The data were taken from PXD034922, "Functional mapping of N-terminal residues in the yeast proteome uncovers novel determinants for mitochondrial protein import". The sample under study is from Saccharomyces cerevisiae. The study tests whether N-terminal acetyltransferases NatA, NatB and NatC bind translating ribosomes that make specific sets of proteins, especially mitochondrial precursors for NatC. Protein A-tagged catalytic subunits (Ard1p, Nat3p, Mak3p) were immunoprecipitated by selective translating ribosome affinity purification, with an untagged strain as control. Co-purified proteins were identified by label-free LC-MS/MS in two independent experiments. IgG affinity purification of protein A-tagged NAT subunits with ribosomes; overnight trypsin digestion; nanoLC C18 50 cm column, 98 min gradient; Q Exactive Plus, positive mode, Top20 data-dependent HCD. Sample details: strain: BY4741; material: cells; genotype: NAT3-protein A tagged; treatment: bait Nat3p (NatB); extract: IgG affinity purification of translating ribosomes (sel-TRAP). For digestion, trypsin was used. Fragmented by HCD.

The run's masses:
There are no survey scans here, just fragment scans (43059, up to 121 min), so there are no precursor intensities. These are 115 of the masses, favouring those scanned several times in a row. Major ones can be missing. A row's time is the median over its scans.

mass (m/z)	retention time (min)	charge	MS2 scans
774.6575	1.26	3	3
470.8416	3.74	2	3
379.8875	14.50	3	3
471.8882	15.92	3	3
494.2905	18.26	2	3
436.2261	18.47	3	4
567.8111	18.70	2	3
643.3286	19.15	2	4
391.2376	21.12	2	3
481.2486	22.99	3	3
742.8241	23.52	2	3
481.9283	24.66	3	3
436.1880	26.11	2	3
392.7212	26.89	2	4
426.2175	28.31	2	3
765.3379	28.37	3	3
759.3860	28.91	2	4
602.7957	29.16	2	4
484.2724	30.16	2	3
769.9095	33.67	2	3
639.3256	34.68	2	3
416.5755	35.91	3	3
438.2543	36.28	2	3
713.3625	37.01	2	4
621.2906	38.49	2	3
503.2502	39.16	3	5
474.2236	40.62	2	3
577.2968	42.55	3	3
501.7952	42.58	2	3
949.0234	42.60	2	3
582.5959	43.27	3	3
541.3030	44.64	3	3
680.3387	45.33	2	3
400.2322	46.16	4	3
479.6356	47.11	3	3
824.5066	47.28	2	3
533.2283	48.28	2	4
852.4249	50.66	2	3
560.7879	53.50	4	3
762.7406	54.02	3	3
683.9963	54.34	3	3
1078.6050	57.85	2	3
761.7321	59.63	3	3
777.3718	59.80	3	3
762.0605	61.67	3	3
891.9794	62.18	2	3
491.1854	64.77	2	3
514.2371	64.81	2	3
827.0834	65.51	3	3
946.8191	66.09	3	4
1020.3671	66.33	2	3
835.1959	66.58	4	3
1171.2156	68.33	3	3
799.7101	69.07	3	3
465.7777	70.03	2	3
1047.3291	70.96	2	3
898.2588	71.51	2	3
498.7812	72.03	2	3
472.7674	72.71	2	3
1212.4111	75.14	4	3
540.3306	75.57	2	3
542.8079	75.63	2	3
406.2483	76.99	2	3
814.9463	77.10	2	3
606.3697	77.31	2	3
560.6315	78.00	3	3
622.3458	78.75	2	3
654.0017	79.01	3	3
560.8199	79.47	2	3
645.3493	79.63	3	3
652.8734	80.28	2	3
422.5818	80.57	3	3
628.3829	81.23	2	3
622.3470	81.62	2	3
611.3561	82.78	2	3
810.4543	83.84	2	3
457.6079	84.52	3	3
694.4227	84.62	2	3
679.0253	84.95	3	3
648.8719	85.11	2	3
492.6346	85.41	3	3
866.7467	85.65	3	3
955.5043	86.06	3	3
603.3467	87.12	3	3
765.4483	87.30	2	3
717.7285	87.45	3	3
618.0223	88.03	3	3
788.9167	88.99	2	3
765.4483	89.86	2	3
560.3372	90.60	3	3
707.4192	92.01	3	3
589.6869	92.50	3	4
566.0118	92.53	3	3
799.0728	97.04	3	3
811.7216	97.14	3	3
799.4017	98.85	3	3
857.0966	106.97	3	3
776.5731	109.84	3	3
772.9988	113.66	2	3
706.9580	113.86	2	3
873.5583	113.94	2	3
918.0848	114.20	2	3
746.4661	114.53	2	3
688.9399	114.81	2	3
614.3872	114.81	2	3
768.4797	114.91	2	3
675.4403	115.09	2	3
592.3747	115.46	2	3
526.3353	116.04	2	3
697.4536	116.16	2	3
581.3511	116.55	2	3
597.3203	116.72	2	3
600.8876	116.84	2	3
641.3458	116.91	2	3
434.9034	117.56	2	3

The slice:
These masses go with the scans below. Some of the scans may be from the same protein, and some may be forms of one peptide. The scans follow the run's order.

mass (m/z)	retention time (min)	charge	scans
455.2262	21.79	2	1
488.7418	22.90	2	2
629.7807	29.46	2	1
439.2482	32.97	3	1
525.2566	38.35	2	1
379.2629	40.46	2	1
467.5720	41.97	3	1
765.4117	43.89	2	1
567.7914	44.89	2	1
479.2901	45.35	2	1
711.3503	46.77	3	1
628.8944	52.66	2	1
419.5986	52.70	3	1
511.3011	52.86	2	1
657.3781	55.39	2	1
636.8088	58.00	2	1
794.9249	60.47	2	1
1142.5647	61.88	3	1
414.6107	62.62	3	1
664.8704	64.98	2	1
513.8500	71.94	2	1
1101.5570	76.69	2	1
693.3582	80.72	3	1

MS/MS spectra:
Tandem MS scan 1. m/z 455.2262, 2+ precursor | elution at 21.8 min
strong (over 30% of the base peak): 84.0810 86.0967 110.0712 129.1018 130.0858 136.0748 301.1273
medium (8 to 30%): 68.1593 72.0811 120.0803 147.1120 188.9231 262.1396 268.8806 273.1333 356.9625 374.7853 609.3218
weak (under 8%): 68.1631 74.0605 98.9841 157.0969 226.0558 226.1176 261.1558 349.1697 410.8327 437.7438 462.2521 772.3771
Possible identities:
  HYFLSDK | 0.99
Protein: U3 small nucleolar RNA-associated protein 10 (UTP10, P42945)
Marked peaks: 147.1120 y1 +K, 262.1396 y2 +D, 349.1697 y3 +S, 462.2521 y4 +L, 609.3218 y5 +F, 772.3771 y6 +Y, 301.1273 b2 +HY, 129.1018 y1-18, 130.0858 y1-17, 273.1333 a2, 261.1558 FL internal, 84.0810 immonium K-17, 86.0967 immonium L/I, 110.0712 immonium H, 120.0803 immonium F, 136.0748 immonium Y

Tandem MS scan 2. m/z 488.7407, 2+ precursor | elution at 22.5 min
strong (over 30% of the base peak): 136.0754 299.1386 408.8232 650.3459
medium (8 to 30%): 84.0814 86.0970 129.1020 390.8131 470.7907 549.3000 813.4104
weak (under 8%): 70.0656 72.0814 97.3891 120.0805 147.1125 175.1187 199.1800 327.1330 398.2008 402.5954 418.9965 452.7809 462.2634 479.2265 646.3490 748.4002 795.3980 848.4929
Possible identities:
  YYTSSLSR | 0.99
Protein: Aspartate aminotransferase, mitochondrial (AAT1, Q01802)
Marked peaks: 175.1187 y1 +R, 462.2634 y4 +SLS, 549.3000 y5 +S, 650.3459 y6 +T, 813.4104 y7 +Y, 327.1330 b2 +YY, 795.3980 y7-18, 398.2008 y7-18^2, 299.1386 a2, 86.0970 immonium L/I, 136.0754 immonium Y

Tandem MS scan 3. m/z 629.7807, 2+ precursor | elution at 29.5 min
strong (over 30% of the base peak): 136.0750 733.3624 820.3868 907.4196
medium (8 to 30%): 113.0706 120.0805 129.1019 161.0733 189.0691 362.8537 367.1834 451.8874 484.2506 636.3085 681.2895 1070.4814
Possible identities:
  GMYSSPPGYGSR | 0.90
Protein: Aspartate aminotransferase, mitochondrial (AAT1, Q01802)
Marked peaks: 636.3085 y6, 733.3624 y7 +P, 367.1834 y7^2, 820.3868 y8 +S, 907.4196 y9 +S, 1070.4814 y10 +Y, 189.0691 b2 +GM, 161.0733 a2, 136.0750 immonium Y

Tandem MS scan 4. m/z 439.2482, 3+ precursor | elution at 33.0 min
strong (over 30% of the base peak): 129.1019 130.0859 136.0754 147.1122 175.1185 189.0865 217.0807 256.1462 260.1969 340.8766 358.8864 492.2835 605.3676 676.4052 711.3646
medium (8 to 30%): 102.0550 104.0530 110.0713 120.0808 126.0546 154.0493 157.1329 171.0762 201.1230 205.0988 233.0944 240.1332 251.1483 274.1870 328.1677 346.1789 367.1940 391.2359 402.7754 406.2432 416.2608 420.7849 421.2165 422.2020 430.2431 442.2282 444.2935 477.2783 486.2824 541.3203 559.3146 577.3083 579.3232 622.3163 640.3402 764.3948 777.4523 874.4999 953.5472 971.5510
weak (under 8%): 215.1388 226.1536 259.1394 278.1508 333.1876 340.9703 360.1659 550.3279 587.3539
Possible identities:
  SEKPPTALTMIK | 0.99
Protein: U3 small nucleolar RNA-associated protein 10 (UTP10, P42945)
Marked peaks: 147.1122 y1 +K, 260.1969 y2 +I, 391.2359 y3 +M, 492.2835 y4 +T, 605.3676 y5 +L, 676.4052 y6 +A, 777.4523 y7 +T, 874.4999 y8 +P, 971.5510 y9 +P, 486.2824 y9^2, 550.3279 y10^2 +K, 217.0807 b2 +SE, 442.2282 b4 +KP, 711.3646 b7 +PTA, 129.1019 y1-18, 130.0859 y1-17, 587.3539 y5-18, 953.5472 y9-18, 477.2783 y9-18^2, 541.3203 y10-18^2, 622.3163 b6-18, 189.0865 a2, 205.0988 TM-28 internal, 215.1388 LT internal, 226.1536 KP internal, 233.0944 TM internal, 328.1677 LTM-18 internal, 346.1789 LTM internal, 367.1940 PPTA internal, 102.0550 immonium E, 104.0530 immonium M

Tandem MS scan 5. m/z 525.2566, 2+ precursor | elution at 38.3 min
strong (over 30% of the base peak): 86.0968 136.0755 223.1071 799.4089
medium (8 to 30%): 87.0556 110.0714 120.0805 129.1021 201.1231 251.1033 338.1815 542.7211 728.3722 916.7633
Possible identities:
  SYANYLYR | 0.90
Protein: Phosphatidylserine decarboxylase proenzyme 2 (PSD2, P53037)
Marked peaks: 338.1815 y2 +YR, 728.3722 y5 +NYL, 799.4089 y6 +A, 251.1033 b2 +SY, 223.1071 a2, 86.0968 immonium L/I, 87.0556 immonium N, 136.0755 immonium Y

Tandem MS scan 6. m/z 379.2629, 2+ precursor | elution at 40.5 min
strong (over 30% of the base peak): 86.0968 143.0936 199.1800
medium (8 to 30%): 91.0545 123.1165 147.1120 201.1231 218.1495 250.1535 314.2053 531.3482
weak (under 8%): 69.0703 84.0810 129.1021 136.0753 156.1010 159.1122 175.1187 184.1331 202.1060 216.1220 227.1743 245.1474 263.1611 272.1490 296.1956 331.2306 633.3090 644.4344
Possible identities:
  ILSLIAK | 0.75
  ILSLLAK | 0.25
Protein: U3 small nucleolar RNA-associated protein 10 (UTP10, P42945) (or a close relative)
Marked peaks under the best match: 147.1120 y1 +K, 218.1495 y2 +A, 331.2306 y3 +I, 531.3482 y5 +SL, 644.4344 y6 +L, 227.1743 b2 +IL, 314.2053 b3 +S, 129.1021 y1-18, 201.1231 y2-17, 296.1956 b3-18, 199.1800 a2, 84.0810 immonium K-17, 86.0968 immonium L/I

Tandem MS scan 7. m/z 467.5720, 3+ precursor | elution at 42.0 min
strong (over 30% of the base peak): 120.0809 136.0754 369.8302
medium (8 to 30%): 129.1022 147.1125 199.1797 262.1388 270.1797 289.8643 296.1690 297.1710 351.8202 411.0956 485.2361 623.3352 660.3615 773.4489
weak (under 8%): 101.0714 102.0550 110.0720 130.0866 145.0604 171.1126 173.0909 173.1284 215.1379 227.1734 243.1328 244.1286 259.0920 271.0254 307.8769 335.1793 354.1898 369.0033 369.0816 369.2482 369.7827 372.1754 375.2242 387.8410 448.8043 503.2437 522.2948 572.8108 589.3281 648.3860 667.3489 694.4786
Possible identities:
  KDTASFQTFLDK | 0.99
Protein: U3 small nucleolar RNA-associated protein 10 (UTP10, P42945)
Marked peaks: 147.1125 y1 +K, 262.1388 y2 +D, 375.2242 y3 +L, 522.2948 y4 +F, 623.3352 y5 +T, 244.1286 b2 +KD, 173.0909 b3^2 +T, 503.2437 b5 +AS, 129.1022 y1-18, 130.0866 y1-17, 485.2361 b5-18, 101.0714 immonium Q, 120.0809 immonium F

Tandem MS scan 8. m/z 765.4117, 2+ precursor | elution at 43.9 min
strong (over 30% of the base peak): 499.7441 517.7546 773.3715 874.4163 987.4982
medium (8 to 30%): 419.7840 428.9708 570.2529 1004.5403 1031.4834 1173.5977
Possible identities:
  VGSLSVITPATANN[+0.9840]GK | 0.75
  VGSLSVITPATAN[+0.9840]NGK | 0.15
Protein: Aspartate aminotransferase, mitochondrial (AAT1, Q01802)
Marked peaks under the best match: 773.3715 y8, 874.4163 y9 +T, 987.4982 y10 +I, 1173.5977 y12 +SV, 570.2529 PATANN[+0.9840] internal

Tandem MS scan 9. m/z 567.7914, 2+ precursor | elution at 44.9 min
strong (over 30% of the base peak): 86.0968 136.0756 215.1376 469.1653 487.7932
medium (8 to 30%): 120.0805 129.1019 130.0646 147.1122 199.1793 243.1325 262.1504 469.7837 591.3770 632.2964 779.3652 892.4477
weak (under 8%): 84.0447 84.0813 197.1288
Possible identities:
  EILFSPADSR | 0.80
Protein: Phosphatidylserine decarboxylase proenzyme 2 (PSD2, P53037), if the peptide is right
Marked peaks: 262.1504 y2 +SR, 632.2964 y6, 779.3652 y7 +F, 892.4477 y8 +L, 243.1325 b2 +EI, 215.1376 a2, 84.0447 immonium E-18, 86.0968 immonium L/I, 120.0805 immonium F

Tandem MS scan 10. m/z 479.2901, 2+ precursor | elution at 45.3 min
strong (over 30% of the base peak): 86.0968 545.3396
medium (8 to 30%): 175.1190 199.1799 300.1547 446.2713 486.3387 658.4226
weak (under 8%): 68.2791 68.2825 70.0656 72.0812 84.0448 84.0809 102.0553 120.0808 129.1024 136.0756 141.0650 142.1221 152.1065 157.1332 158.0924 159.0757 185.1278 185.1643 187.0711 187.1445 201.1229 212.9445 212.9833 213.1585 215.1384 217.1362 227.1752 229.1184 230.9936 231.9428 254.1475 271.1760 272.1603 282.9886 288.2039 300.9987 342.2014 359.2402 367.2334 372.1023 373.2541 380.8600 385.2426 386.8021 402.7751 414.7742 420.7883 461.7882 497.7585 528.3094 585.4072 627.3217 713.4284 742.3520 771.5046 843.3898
Possible identities:
  ADILVSAIR | 0.99
Protein: U3 small nucleolar RNA-associated protein 10 (UTP10, P42945)
Marked peaks: 175.1190 y1 +R, 288.2039 y2 +I, 359.2402 y3 +A, 446.2713 y4 +S, 545.3396 y5 +V, 658.4226 y6 +L, 771.5046 y7 +I, 187.0711 b2 +AD, 300.1547 b3 +I, 158.0924 y1-17, 271.1760 y2-17, 528.3094 y5-17, 159.0757 a2, 272.1603 a3, 157.1332 AI-28 internal, 185.1278 AI internal, 185.1643 LV-28 internal, 199.1799 IL-28 internal, 201.1229 DI-28 internal, 213.1585 LV internal, 227.1752 IL internal, 229.1184 DI internal, 342.2014 DIL internal, 72.0812 immonium V, 86.0968 immonium L/I

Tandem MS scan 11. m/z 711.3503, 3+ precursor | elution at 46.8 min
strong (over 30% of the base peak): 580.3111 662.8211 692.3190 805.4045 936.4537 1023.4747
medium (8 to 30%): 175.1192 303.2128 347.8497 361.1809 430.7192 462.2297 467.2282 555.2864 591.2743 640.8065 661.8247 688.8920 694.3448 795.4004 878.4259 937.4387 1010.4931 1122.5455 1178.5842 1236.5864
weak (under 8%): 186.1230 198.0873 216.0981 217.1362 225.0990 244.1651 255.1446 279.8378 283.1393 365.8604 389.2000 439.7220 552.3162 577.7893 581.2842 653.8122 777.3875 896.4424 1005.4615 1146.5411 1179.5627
Possible identities:
  HSELINTTNVSMLTETGER | 0.99
Protein: U3 small nucleolar RNA-associated protein 10 (UTP10, P42945)
Marked peaks: 175.1192 y1 +R, 361.1809 y3 +GE, 462.2297 y4 +T, 591.2743 y5 +E, 692.3190 y6 +T, 805.4045 y7 +L, 936.4537 y8 +M, 1023.4747 y9 +S, 1122.5455 y10 +V, 1236.5864 y11 +N, 225.0990 b2 +HS, 467.2282 b4 +EL, 580.3111 b5 +I, 694.3448 b6 +N, 795.4004 b7 +T, 896.4424 b8 +T, 1010.4931 b9 +N, 555.2864 b10^2 +V, 1005.4615 y9-18, 777.3875 b7-18, 389.2000 b7-18^2, 878.4259 b8-18, 439.7220 b8-18^2, 1178.5842 b11-18, 1179.5627 b11-17, 552.3162 a5, 198.0873 NT-18 internal, 216.0981 NT internal

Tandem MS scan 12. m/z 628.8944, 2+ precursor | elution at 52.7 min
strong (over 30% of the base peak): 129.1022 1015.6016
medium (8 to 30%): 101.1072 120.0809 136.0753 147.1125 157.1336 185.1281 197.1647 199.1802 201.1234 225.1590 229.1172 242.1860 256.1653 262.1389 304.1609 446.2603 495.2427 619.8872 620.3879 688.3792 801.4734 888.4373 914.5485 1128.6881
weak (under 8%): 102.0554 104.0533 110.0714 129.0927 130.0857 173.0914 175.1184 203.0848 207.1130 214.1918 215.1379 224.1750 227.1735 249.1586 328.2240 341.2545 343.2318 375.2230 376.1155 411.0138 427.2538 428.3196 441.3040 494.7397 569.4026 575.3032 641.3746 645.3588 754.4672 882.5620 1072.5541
Possible identities:
  KLTIILEALDK | 0.99
Protein: U3 small nucleolar RNA-associated protein 10 (UTP10, P42945)
Marked peaks: 147.1125 y1 +K, 262.1389 y2 +D, 375.2230 y3 +L, 446.2603 y4 +A, 575.3032 y5 +E, 688.3792 y6 +L, 801.4734 y7 +I, 914.5485 y8 +I, 1015.6016 y9 +T, 1128.6881 y10 +L, 242.1860 b2 +KL, 343.2318 b3 +T, 569.4026 b5 +II, 882.5620 b8 +LEA, 129.1022 y1-18, 130.0857 y1-17, 224.1750 b2-18, 225.1590 b2-17, 101.1072 a1, 214.1918 a2, 619.8872 precursor-18^2, 620.3879 precursor-17^2, 328.2240 LTI internal, 427.2538 ILEA internal, 441.3040 LTII internal, 102.0554 immonium E

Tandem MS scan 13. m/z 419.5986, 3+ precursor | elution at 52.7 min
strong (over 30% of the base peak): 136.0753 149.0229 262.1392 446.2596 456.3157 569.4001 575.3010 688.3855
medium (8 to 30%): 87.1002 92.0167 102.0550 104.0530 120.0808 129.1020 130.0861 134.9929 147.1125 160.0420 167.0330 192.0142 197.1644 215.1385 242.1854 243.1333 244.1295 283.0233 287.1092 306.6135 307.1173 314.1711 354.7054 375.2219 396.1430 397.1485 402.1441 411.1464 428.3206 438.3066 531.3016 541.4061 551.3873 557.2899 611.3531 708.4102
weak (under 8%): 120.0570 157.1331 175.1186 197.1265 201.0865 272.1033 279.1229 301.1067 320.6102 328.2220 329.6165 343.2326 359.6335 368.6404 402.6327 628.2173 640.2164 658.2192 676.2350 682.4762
Same neutral mass as scan 12, at another charge and at about the same time. Recurring here: that scan's b3, b5, y1, y2, y3, y4, y5 and y6.
Possible identities:
  KLTIILEALDK | 0.99
Protein: U3 small nucleolar RNA-associated protein 10 (UTP10, P42945)
Marked peaks: 147.1125 y1 +K, 262.1392 y2 +D, 375.2219 y3 +L, 446.2596 y4 +A, 575.3010 y5 +E, 688.3855 y6 +L, 242.1854 b2 +KL, 343.2326 b3 +T, 456.3157 b4 +I, 569.4001 b5 +I, 129.1020 y1-18, 130.0861 y1-17, 244.1295 y2-18, 557.2899 y5-18, 438.3066 b4-18, 551.3873 b5-18, 428.3206 a4, 541.4061 a5, 314.1711 LEA internal, 328.2220 LTI internal, 102.0550 immonium E

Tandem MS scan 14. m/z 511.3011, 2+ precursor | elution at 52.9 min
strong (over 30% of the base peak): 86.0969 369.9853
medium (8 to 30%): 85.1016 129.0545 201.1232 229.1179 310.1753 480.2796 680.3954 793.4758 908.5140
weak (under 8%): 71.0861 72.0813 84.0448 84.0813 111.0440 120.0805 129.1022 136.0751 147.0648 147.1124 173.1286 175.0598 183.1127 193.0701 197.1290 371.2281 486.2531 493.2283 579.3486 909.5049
Possible identities:
  IDLTVGIYK | 0.99
Protein: Aspartate aminotransferase, mitochondrial (AAT1, Q01802)
Marked peaks: 147.1124 y1 +K, 310.1753 y2 +Y, 480.2796 y4 +GI, 579.3486 y5 +V, 680.3954 y6 +T, 793.4758 y7 +L, 908.5140 y8 +D, 229.1179 b2 +ID, 129.1022 y1-18, 201.1232 a2, 371.2281 LTVG internal, 72.0813 immonium V, 84.0813 immonium K-17, 86.0969 immonium L/I, 136.0751 immonium Y

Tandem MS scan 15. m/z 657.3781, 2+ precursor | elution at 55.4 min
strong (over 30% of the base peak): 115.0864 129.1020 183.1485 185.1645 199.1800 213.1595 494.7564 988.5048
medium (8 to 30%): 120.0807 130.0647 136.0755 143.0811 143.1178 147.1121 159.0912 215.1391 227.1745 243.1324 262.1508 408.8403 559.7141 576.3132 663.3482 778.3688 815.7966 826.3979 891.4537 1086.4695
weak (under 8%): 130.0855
Possible identities:
  VIIPIDSPQFGK | 0.99
Protein: Phosphatidylserine decarboxylase proenzyme 2 (PSD2, P53037)
Marked peaks: 147.1121 y1 +K, 576.3132 y5, 663.3482 y6 +S, 778.3688 y7 +D, 891.4537 y8 +I, 988.5048 y9 +P, 494.7564 y9^2, 213.1595 b2 +VI, 129.1020 y1-18, 130.0855 y1-17, 185.1645 a2, 199.1800 II-28 internal, 227.1745 II internal, 120.0807 immonium F

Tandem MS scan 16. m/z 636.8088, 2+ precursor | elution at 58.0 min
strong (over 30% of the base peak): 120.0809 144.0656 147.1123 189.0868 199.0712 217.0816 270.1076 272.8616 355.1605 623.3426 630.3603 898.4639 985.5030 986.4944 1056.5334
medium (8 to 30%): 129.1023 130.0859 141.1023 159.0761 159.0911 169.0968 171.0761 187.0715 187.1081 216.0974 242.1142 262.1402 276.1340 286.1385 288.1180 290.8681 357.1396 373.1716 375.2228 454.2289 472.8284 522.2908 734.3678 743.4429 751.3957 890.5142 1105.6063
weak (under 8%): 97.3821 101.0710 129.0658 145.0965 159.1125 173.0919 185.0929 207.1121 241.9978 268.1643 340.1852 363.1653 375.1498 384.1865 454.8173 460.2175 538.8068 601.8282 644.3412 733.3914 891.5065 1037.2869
Relative to scan 7, this peptide measures about 128.09 Da lighter. The peaks in common include scan 7's y1, y2, y3, y4 and y5. Moved by the same mass: scan 7's b5 to 375.1498 (b4 here).
Possible identities:
  DTASFQTFLDK | 0.99
Protein: U3 small nucleolar RNA-associated protein 10 (UTP10, P42945)
Marked peaks: 147.1123 y1 +K, 262.1402 y2 +D, 375.2228 y3 +L, 522.2908 y4 +F, 623.3426 y5 +T, 751.3957 y6 +Q, 898.4639 y7 +F, 985.5030 y8 +S, 1056.5334 y9 +A, 217.0816 b2 +DT, 288.1180 b3 +A, 375.1498 b4 +S, 129.1023 y1-18, 130.0859 y1-17, 733.3914 y6-18, 734.3678 y6-17, 199.0712 b2-18, 270.1076 b3-18, 357.1396 b4-18, 189.0868 a2, 145.0965 TA-28 internal, 159.0761 AS internal, 173.0919 TA internal, 276.1340 FQ internal, 363.1653 SFQ internal, 101.0710 immonium Q, 120.0809 immonium F

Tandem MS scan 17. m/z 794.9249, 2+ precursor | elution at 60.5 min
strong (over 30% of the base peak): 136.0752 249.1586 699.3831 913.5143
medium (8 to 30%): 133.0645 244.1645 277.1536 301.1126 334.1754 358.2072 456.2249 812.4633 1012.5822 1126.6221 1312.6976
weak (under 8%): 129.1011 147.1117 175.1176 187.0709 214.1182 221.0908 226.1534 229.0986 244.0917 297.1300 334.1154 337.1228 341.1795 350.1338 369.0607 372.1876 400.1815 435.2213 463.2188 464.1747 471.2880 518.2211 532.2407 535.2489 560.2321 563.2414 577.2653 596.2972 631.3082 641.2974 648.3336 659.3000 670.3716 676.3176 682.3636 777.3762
Possible identities:
  LYGENVTIPMLNPK | 0.99
Protein: U3 small nucleolar RNA-associated protein 10 (UTP10, P42945)
Marked peaks: 147.1117 y1 +K, 244.1645 y2 +P, 358.2072 y3 +N, 471.2880 y4 +L, 699.3831 y6 +PM, 812.4633 y7 +I, 913.5143 y8 +T, 1012.5822 y9 +V, 1126.6221 y10 +N, 1312.6976 y12 +GE, 277.1536 b2 +LY, 334.1754 b3 +G, 463.2188 b4 +E, 577.2653 b5 +N, 777.3762 b7 +VT, 129.1011 y1-18, 226.1534 y2-18, 341.1795 y3-17, 682.3636 y6-17, 648.3336 y12-17^2, 560.2321 b5-17, 659.3000 b6-17, 249.1586 a2, 435.2213 a4, 187.0709 GE internal, 214.1182 NV internal, 221.0908 YG internal, 229.0986 PM internal, 244.0917 EN internal, 301.1126 GEN internal, 350.1338 YGE internal, 400.1815 GENV internal, 456.2249 PMLN internal, 464.1747 YGEN internal, 136.0752 immonium Y

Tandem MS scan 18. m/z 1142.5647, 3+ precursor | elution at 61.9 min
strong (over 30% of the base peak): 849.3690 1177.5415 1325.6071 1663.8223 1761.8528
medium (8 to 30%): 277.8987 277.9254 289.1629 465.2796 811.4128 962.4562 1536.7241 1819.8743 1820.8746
Possible identities:
  LHNPVSYSPSNEPIQPSSSLLSQLTQDTDNR selected as M+1 | 0.60
Protein: Uncharacterized protein YEL043W (YEL043W, P32618), if the peptide is right
Marked peaks: 289.1629 y2 +NR, 849.3690 y7, 962.4562 y8 +L, 1177.5415 y10 +SQ, 1761.8528 y16, 811.4128 b7, 1325.6071 b12, 1663.8223 b15 +PIQ

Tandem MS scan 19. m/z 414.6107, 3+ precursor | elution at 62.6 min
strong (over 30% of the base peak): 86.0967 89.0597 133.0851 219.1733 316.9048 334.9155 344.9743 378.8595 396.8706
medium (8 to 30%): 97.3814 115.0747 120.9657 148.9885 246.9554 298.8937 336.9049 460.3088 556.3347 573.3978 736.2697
Possible identities:
  SKLNIILSLLK | 0.90
Protein: U3 small nucleolar RNA-associated protein 10 (UTP10, P42945)
Marked peaks: 460.3088 y4, 573.3978 y5 +L, 556.3347 b5, 86.0967 immonium L/I

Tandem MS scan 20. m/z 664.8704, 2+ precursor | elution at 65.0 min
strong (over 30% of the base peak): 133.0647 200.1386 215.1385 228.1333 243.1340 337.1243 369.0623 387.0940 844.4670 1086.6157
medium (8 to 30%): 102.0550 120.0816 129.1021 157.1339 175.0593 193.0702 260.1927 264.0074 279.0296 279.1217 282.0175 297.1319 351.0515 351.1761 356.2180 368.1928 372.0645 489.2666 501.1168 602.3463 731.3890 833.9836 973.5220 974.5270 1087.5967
Possible identities:
  LELELELDNLK | 0.99
Protein: Uncharacterized protein YEL043W (YEL043W, P32618)
Marked peaks: 260.1927 y2 +LK, 489.2666 y4 +DN, 602.3463 y5 +L, 731.3890 y6 +E, 844.4670 y7 +L, 973.5220 y8 +E, 1086.6157 y9 +L, 243.1340 b2 +LE, 356.2180 b3 +L, 129.1021 y1-18, 215.1385 a2, 102.0550 immonium E, 974.5270 y8 isotope

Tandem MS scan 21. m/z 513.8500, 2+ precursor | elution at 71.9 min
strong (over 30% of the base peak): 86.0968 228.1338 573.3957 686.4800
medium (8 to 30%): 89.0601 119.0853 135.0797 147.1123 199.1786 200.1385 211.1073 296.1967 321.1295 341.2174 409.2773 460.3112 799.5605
Relative to scan 19, the neutral mass is about 215.12 Da lighter. Recurring here: scan 19's y4 and y5. Shifted by that mass: scan 19's b5 to 341.2174 (b3 here).
Possible identities:
  LNIILSLLK | 0.99
Protein: U3 small nucleolar RNA-associated protein 10 (UTP10, P42945)
Marked peaks: 147.1123 y1 +K, 460.3112 y4 +SLL, 573.3957 y5 +L, 686.4800 y6 +I, 799.5605 y7 +I, 228.1338 b2 +LN, 341.2174 b3 +I, 211.1073 b2-17, 200.1385 a2, 86.0968 immonium L/I

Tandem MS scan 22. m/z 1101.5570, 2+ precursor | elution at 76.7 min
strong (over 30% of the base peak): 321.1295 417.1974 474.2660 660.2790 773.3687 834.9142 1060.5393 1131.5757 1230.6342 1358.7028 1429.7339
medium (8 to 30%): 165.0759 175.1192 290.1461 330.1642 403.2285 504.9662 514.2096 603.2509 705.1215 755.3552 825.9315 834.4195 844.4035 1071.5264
Possible identities:
  [+42.0106]-SSLSDQLAQVASNNATVALDR | 0.99
Protein: U3 small nucleolar RNA-associated protein 10 (UTP10, P42945)
Marked peaks: 175.1192 y1 +R, 290.1461 y2 +D, 403.2285 y3 +L, 474.2660 y4 +A, 1060.5393 y10, 1131.5757 y11 +A, 1230.6342 y12 +V, 1358.7028 y13 +Q, 1429.7339 y14 +A, 330.1642 b3 +[+42.0106]-SSL, 417.1974 b4 +S, 660.2790 b6 +DQ, 773.3687 b7 +L, 844.4035 b8 +A, 1071.5264 b10 +QV, 514.2096 b5-18, 755.3552 b7-18

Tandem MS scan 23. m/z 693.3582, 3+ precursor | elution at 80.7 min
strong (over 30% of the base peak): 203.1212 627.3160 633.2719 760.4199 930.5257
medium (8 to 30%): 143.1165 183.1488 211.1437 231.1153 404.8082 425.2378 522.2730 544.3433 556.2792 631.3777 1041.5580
Possible identities:
  MVPIVDMAYQGLESGNLLK | 0.90
Protein: Aspartate aminotransferase, mitochondrial (AAT1, Q01802)
Marked peaks: 544.3433 y5, 631.3777 y6 +S, 760.4199 y7 +E, 930.5257 y9 +GL, 231.1153 b2 +MV, 1041.5580 y10-17, 203.1212 a2, 183.1488 PI-28 internal, 211.1437 PI internal, 425.2378 PIVD internal, 556.2792 PIVDM internal, 627.3160 PIVDMA internal

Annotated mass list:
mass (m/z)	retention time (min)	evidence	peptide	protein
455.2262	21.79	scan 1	HYFLSDK	UTP10
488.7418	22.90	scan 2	YYTSSLSR	AAT1
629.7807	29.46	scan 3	GMYSSPPGYGSR	AAT1
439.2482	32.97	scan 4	SEKPPTALTMIK	UTP10
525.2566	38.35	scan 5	SYANYLYR	PSD2
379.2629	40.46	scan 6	ILSLIAK (I or L uncertain)	UTP10 (or a close relative)
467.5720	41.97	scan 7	KDTASFQTFLDK	UTP10
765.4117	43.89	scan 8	VGSLSVITPATANN[+0.9840]GK (site uncertain)	AAT1
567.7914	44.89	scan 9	EILFSPADSR (uncertain)	PSD2, if the peptide is right
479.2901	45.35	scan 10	ADILVSAIR	UTP10
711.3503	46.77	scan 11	HSELINTTNVSMLTETGER	UTP10
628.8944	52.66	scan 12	KLTIILEALDK	UTP10
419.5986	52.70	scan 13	KLTIILEALDK	UTP10
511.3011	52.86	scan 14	IDLTVGIYK	AAT1
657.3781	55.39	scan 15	VIIPIDSPQFGK	PSD2
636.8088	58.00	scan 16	DTASFQTFLDK	UTP10
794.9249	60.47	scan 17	LYGENVTIPMLNPK	UTP10
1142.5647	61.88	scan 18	LHNPVSYSPSNEPIQPSSSLLSQLTQDTDNR selected as M+1 (uncertain)	YEL043W, if the peptide is right
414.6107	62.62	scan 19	SKLNIILSLLK	UTP10
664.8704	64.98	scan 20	LELELELDNLK	YEL043W
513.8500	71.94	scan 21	LNIILSLLK	UTP10
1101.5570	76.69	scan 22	[+42.0106]-SSLSDQLAQVASNNATVALDR	UTP10
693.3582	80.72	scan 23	MVPIVDMAYQGLESGNLLK	AAT1

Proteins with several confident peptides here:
- Scans 1, 4, 6, 7, 10, 11, 12, 13, 16, 17, 19, 21 and 22: 12 peptides of U3 small nucleolar RNA-associated protein 10 (UTP10, P42945). These scans cover residues 2-22, 170-181, 361-371, 460-490, 585-591, 597-617, 850-860 and 922-930 of its 1769 residues. 1 of the peptides could also come from a close relative.
- Scans 2, 3, 8, 14 and 23: 5 peptides of Aspartate aminotransferase, mitochondrial (AAT1, Q01802). These scans cover residues 15-22, 47-55, 239-257, 295-310 and 334-345 of its 451 residues.
- Scans 5 and 15: 2 peptides of Phosphatidylserine decarboxylase proenzyme 2 (PSD2, P53037). These scans cover residues 471-478 and 994-1005 of its 1138 residues. Scan 9 may belong here too.